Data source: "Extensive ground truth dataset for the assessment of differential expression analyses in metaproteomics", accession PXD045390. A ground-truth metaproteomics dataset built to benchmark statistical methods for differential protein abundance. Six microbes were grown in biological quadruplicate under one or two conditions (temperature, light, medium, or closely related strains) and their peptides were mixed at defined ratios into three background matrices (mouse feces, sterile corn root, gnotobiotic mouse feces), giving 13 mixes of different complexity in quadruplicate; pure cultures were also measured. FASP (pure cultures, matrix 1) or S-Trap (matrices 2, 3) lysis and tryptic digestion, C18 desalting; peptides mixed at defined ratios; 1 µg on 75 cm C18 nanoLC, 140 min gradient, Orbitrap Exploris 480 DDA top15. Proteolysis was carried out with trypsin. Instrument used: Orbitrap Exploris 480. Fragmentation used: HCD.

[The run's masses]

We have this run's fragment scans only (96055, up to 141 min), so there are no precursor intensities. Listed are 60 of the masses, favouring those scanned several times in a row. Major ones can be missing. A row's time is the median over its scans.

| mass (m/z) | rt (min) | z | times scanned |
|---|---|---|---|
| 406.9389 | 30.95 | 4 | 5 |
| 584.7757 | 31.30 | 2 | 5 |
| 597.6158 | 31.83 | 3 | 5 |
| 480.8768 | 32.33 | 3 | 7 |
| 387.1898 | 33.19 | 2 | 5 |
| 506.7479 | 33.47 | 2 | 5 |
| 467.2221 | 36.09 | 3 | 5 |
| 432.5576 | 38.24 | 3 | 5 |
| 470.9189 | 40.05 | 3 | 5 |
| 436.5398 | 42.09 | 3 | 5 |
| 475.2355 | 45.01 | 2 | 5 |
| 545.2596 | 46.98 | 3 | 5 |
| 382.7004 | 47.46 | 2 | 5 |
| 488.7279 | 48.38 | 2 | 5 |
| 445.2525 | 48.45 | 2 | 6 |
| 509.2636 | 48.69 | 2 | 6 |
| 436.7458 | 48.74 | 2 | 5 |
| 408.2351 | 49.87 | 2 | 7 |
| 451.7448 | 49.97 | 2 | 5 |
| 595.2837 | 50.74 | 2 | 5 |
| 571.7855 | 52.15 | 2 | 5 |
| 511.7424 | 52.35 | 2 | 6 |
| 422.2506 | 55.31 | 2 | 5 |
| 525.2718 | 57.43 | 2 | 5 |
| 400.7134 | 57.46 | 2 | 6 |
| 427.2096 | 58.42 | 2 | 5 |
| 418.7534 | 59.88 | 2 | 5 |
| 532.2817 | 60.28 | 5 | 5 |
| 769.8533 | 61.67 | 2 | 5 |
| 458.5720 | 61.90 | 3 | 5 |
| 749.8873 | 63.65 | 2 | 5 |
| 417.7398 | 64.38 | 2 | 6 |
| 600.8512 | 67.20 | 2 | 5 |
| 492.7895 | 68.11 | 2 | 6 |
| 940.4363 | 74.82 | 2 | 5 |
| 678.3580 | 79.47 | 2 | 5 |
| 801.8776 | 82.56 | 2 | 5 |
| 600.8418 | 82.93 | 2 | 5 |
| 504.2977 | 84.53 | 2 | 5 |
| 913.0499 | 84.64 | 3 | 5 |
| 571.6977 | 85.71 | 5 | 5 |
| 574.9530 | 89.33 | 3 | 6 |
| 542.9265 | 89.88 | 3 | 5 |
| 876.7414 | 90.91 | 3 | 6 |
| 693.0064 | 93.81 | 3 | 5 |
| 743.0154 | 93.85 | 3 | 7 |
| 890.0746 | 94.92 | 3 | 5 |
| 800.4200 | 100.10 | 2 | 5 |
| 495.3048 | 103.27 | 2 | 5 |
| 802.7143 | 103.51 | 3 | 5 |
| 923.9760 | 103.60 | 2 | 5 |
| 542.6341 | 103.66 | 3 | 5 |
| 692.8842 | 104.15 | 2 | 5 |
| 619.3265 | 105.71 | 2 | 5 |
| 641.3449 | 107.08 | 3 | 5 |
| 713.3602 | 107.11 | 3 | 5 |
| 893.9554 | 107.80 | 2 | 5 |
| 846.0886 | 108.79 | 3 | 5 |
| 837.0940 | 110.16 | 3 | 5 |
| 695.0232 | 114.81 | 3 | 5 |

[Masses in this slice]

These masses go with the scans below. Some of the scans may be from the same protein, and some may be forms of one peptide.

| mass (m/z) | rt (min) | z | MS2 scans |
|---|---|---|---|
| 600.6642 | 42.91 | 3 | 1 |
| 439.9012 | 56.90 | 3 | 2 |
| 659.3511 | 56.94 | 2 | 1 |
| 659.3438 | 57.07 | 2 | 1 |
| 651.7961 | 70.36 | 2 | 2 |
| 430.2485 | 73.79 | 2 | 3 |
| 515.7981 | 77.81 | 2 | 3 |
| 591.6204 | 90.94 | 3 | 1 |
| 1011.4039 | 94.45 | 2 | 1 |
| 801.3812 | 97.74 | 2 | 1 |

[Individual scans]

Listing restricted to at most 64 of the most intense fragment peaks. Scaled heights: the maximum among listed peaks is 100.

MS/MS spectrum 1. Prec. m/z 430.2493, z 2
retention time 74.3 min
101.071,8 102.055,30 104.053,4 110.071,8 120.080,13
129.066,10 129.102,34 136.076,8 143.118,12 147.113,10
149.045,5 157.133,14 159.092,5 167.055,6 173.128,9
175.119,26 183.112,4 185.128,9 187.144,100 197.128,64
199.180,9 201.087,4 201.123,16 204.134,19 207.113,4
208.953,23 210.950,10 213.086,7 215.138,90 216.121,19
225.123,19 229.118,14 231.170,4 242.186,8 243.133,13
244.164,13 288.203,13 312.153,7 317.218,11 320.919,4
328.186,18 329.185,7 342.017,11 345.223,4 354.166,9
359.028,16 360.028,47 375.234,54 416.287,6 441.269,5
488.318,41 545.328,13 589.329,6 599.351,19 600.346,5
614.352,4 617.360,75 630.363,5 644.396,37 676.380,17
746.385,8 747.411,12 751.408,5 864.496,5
Fragment ions:
175.12	y1
288.20	y2
375.23	y3
488.32	y4
617.36	y5
243.13	b2
599.35	y5-H2O
225.12	b2-H2O
354.17	b3-H2O
102.06	a1
215.14	a2
Hits:
1) EIELSLR (98%)
From: Protein RecA (recA, Q1MFZ8, Rhizobium johnstonii)

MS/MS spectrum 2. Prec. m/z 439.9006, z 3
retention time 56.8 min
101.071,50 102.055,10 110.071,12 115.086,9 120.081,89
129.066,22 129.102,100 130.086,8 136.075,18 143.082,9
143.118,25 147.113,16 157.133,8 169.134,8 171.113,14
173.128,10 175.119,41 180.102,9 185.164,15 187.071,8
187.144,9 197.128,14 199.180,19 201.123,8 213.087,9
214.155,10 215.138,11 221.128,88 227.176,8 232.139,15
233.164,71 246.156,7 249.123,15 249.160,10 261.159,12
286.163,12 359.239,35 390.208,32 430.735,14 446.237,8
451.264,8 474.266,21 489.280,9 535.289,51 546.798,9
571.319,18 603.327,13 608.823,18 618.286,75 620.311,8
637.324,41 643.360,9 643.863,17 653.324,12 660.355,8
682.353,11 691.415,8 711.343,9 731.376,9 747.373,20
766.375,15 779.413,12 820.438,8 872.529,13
Fragment ions:
175.12	y1
246.16	y2
359.24	y3
474.27	y4
571.32	y5
286.16	y5 2+
535.29	y9 2+
608.82	y10 2+
249.12	b2
747.37	b6
221.13	a2
120.08	imm. F
Hits:
1) TFLRDNPDLAR (99%)
From: Protein RecA (recA, Q1MFZ8, Rhizobium johnstonii)

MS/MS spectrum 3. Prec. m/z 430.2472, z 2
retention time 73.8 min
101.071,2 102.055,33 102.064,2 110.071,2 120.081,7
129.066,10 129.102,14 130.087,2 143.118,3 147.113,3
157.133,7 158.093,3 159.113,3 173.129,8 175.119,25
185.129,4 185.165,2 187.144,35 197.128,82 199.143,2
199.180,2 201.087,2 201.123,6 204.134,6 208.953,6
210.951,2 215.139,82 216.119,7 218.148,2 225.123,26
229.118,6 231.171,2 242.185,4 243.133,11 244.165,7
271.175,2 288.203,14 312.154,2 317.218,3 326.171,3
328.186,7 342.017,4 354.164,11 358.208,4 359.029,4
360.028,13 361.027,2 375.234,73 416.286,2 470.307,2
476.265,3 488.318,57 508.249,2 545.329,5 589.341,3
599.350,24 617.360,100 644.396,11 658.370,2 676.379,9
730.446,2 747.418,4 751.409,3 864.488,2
The same precursor as scan 1 and at about the same time. Recurring here: that scan's b2, y1, y2, y3, y4 and y5.
Fragment ions:
175.12	y1
288.20	y2
375.23	y3
488.32	y4
617.36	y5
730.45	y6
243.13	b2
158.09	y1-NH3
271.18	y2-NH3
358.21	y3-NH3
470.31	y4-H2O
599.35	y5-H2O
225.12	b2-H2O
354.16	b3-H2O
102.06	a1
215.14	a2
173.13	int(LS-CO)
201.12	int(LS)
Hits:
1) EIELSLR (98%)
From: Protein RecA (recA, Q1MFZ8, Rhizobium johnstonii)

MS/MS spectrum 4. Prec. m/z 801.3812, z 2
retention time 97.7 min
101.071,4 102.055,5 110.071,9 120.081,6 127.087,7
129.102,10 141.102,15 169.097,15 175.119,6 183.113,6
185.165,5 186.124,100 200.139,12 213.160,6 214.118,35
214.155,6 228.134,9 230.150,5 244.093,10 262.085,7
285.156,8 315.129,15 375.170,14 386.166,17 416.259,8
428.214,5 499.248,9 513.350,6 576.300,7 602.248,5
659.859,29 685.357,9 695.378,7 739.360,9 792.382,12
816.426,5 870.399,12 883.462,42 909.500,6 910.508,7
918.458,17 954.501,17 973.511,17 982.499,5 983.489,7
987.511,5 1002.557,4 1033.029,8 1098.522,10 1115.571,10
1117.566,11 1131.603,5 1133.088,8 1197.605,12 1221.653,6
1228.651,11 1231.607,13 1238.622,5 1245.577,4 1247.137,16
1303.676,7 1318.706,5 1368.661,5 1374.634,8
Fragment ions:
576.30	y6
739.36	y7
870.40	y8
983.49	y9
1098.52	y10
1245.58	y11
1374.63	y12
228.13	b2
129.10	y1-H2O
602.25	b5-NH3
101.07	a1
200.14	a2
792.38	prec-H2O 2+
102.06	imm. E
120.08	imm. F
Hits:
1) QVEFDIMYGEGVSK (90%)
From: Protein RecA (recA, Q1MFZ8, Rhizobium johnstonii)
Probably mixed in: NVAGDAAIVESITKPGAEIHNYAPTPGDIQR/4 at m/z 801.91, with y1 175.12, b2 214.12, b3 285.16, y3 416.26, y8 883.46, y9 954.50, y10 1117.57, y11 1231.61, y12 1368.66

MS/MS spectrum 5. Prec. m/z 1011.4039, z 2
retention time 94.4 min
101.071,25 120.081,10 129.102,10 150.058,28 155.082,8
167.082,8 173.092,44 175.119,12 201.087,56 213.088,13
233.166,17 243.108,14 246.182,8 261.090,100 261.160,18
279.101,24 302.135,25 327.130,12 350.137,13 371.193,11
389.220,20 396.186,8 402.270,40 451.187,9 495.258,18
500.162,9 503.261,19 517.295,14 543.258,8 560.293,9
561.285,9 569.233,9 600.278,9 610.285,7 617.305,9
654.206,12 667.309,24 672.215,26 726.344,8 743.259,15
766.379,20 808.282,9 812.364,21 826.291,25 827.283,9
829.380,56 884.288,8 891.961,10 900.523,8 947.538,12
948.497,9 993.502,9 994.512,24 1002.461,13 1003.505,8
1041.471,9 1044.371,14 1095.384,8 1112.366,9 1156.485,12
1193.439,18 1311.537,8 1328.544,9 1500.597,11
Fragment ions:
150.06	y1
279.10	y2
350.14	y3
451.19	y4
1193.44	y12
261.16	b2
389.22	b3
503.26	b4
560.29	b5
617.31	b6
829.38	b8
1041.47	b10
1156.49	b11
1328.54	b13
1500.60	b15
261.09	y2-H2O
543.26	b5-NH3
600.28	b6-NH3
812.36	b8-NH3
1311.54	b13-NH3
233.17	a2
155.08	int(GP)
173.09	int(AT)
201.09	int(AE)
213.09	int(PD)
243.11	int(QN)
302.14	int(TAE)
327.13	int(GGPD)
500.16	int(PDDGD)
101.07	imm. Q
120.08	imm. F
Hits:
1) FLQNGGPDPDDGDGDATAEM (99%)
From: Protein RecA (recA, Q1MFZ8, Rhizobium johnstonii)

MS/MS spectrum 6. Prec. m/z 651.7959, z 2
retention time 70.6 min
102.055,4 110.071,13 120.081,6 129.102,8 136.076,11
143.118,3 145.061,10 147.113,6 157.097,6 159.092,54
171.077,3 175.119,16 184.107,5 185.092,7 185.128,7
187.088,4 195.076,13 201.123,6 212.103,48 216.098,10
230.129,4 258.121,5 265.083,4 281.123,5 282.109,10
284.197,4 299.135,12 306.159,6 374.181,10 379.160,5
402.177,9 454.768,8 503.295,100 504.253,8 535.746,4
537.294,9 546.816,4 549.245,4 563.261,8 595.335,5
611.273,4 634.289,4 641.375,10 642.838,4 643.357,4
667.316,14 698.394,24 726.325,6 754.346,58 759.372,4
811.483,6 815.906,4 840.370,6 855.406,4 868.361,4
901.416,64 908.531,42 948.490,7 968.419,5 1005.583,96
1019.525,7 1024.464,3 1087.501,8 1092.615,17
Fragment ions:
175.12	y1
504.25	y4
667.32	y5
754.35	y6
901.42	y7
1087.50	y8
145.06	b2
216.10	b3
402.18	b4
549.25	b5
374.18	a4
120.08	imm. F
136.08	imm. Y
159.09	imm. W
Hits:
1) SGAWFSYNSQR (99%)
From: Protein RecA (recA, Q1MFZ8, Rhizobium johnstonii)
Probably mixed in: EDDIRPC[Carbamidomethyl]VGANYC[Carbamidomethyl]LDR/3 at m/z 651.62, with y4 563.26, y5 726.33, y6 840.37, y8 968.42

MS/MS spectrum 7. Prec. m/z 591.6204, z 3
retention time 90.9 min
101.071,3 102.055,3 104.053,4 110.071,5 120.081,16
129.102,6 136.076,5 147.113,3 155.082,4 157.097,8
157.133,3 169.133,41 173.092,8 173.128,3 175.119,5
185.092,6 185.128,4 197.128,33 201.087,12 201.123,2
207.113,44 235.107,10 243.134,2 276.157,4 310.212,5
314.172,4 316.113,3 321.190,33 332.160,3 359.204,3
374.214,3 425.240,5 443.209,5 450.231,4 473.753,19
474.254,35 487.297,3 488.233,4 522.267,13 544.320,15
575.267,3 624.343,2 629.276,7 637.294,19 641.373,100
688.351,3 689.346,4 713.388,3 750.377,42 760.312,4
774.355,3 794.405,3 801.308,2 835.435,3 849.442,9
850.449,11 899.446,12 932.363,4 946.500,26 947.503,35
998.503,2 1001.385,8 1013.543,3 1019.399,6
Fragment ions:
175.12	y1
374.21	y3
487.30	y4
544.32	y5
641.37	y6
321.19	y6 2+
1013.54	y10
201.09	b2
314.17	b3
443.21	b4
629.28	b6
760.31	b7
932.36	b9
1019.40	b10
624.34	y6-NH3
1001.39	b10-H2O
173.09	a2
316.11	int(EGE)
101.07	imm. Q
102.06	imm. E
104.05	imm. M
Hits:
1) AEIEGEMGDSLPGLQAR (98%)
From: Protein RecA (recA, Q1MFZ8, Rhizobium johnstonii)
Probably mixed in: SPFGTFHVPNISPDEK/3 at m/z 591.29, with y1 147.11, b2 185.09, y2 276.16, b3 332.16, y4 488.23, y5 575.27, b6 637.29, y6 688.35, b7 774.36, y8 899.45

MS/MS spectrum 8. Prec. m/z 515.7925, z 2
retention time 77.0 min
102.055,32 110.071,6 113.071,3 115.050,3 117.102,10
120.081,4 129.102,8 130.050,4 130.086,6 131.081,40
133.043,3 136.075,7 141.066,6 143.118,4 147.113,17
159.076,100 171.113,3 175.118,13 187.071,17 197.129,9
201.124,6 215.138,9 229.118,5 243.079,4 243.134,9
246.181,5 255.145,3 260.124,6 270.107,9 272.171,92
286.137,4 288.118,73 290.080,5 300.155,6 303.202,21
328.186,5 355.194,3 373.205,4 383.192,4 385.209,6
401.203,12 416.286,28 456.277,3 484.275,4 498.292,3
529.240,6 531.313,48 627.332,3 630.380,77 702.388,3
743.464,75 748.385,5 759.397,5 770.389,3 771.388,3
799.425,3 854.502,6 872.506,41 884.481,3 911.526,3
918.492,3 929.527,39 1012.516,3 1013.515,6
Fragment ions:
147.11	y1
246.18	y2
303.20	y3
416.29	y4
531.31	y5
630.38	y6
743.46	y7
872.51	y8
929.53	y9
159.08	b2
288.12	b3
401.20	b4
129.10	y1-H2O
130.09	y1-NH3
854.50	y8-H2O
911.53	y9-H2O
141.07	b2-H2O
270.11	b3-H2O
383.19	b4-H2O
131.08	a2
260.12	a3
373.21	a4
143.12	int(LG-CO)
171.11	int(LG)
187.07	int(GE)
201.12	int(DL-CO)
215.14	int(EL-CO)
229.12	int(DL)
243.13	int(EL)
286.14	int(DLG)
300.16	int(GEL)
328.19	int(LVD)
385.21	int(VDLG)
102.06	imm. E
Hits:
1) TGELVDLGVK (99%)
From: Protein RecA (recA, Q1MFZ8, Rhizobium johnstonii)

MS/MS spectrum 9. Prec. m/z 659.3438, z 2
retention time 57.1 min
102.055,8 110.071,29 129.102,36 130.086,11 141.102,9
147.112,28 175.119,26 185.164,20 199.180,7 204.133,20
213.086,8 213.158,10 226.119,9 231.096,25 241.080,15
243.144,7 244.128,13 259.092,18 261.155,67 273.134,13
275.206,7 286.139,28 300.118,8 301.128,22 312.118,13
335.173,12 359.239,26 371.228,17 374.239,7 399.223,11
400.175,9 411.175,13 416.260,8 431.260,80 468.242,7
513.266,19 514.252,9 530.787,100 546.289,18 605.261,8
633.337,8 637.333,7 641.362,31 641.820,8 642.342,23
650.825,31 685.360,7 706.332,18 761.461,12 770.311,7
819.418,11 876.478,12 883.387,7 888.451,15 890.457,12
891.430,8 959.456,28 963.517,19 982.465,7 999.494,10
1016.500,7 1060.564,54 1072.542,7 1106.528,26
Fragment ions:
175.12	y1
359.24	y3
685.36	y6
633.34	b5
959.46	b8
1072.54	b9
Hits:
1) TFLRDNPDLAR (90%)
From: Protein RecA (recA, Q1MFZ8, Rhizobium johnstonii)
Probably mixed in: HYQPDEIVMGK/2 at m/z 658.82, with y1 147.11, y2 204.13, b2 301.13, y3 335.17, b6 770.31, b7 883.39, y8 888.45, b8 982.47, y9 1016.50

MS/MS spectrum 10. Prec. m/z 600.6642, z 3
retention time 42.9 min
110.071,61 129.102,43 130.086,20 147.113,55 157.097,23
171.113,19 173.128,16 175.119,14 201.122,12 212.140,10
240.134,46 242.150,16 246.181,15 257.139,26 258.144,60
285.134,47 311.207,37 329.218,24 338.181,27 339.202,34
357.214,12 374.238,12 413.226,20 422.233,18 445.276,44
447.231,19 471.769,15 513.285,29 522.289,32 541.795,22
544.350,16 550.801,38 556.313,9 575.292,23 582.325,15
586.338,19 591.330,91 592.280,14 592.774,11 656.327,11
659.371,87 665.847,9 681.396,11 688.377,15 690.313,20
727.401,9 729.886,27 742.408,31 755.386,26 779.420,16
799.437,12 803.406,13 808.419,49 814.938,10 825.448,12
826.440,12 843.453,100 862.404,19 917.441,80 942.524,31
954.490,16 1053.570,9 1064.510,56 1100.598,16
Fragment ions:
175.12	y1
575.29	y5
688.38	y6
665.85	y11 2+
729.89	y12 2+
779.42	y13 2+
814.94	y14 2+
843.45	y15 2+
171.11	b2
242.15	b3
556.31	b10 2+
Hits:
1) IGAVKEREEVIGNQTR picked at isotope +1 (90%)
From: Protein RecA (recA, Q1MFZ8, Rhizobium johnstonii)

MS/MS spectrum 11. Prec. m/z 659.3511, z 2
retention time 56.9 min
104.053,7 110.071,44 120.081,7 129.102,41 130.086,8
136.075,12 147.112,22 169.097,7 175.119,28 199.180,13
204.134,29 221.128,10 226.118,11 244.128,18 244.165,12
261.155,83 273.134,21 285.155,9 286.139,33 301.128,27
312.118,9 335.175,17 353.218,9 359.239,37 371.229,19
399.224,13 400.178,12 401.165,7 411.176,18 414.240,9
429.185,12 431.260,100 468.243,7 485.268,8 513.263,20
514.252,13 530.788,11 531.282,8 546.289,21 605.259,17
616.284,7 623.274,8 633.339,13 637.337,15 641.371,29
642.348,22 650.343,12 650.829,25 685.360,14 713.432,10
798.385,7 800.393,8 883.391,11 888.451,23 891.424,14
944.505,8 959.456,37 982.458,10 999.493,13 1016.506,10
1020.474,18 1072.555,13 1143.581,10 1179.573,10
The same precursor as scan 9 and at about the same time. Shared peaks include that scan's b5, b8, b9, y1, y3 and y6.
Fragment ions:
175.12	y1
359.24	y3
685.36	y6
800.39	y7
633.34	b5
959.46	b8
1072.56	b9
1143.58	b10
221.13	a2
650.34	prec-H2O 2+
650.83	prec-NH3 2+
120.08	imm. F
Hits:
1) TFLRDNPDLAR (99%)
From: Protein RecA (recA, Q1MFZ8, Rhizobium johnstonii)
Probably mixed in: HYQPDEIVMGK/2 at m/z 658.82, with y1 147.11, y2 204.13, b2 301.13, y3 335.18, b7 883.39, y8 888.45, b8 982.46, y9 1016.51, y10 1179.57

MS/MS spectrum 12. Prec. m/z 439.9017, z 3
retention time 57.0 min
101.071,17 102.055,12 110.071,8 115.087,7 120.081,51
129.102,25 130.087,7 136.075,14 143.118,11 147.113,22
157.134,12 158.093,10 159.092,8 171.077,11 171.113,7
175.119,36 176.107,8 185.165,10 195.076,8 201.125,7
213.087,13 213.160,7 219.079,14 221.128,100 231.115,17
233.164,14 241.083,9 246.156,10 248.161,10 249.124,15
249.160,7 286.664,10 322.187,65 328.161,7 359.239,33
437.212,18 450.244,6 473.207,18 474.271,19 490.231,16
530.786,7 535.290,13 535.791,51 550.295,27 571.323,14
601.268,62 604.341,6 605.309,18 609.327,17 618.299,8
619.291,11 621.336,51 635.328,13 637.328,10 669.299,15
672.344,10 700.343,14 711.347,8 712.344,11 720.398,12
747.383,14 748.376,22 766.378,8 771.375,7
The same precursor as scan 2 and at about the same time. The peaks in common include that scan's b2, b6, y1, y2, y3, y4, y5 and y9 2+.
Fragment ions:
175.12	y1
246.16	y2
359.24	y3
474.27	y4
571.32	y5
535.29	y9 2+
249.12	b2
747.38	b6
158.09	y1-NH3
231.12	b2-H2O
221.13	a2
120.08	imm. F
Hits:
1) TFLRDNPDLAR (99%)
From: Protein RecA (recA, Q1MFZ8, Rhizobium johnstonii)

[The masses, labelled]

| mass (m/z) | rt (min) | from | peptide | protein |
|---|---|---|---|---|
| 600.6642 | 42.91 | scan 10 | IGAVKEREEVIGNQTR picked at isotope +1 | recA |
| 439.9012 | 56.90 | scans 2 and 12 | TFLRDNPDLAR | recA |
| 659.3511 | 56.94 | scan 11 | TFLRDNPDLAR | recA |
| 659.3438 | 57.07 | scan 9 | TFLRDNPDLAR | recA |
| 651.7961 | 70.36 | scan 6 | SGAWFSYNSQR | recA |
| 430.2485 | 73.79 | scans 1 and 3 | EIELSLR | recA |
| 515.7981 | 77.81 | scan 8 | TGELVDLGVK | recA |
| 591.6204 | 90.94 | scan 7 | AEIEGEMGDSLPGLQAR | recA |
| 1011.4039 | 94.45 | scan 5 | FLQNGGPDPDDGDGDATAEM | recA |
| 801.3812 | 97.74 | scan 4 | QVEFDIMYGEGVSK | recA |

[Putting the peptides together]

- Scans 1, 2, 3, 4, 5, 6, 7, 8, 9, 10, 11 and 12: 8 peptides of Protein RecA (recA, Q1MFZ8, Rhizobium johnstonii). These scans cover residues 164-180, 239-254, 268-291, 298-308, 318-335 and 345-364 of its 364 residues.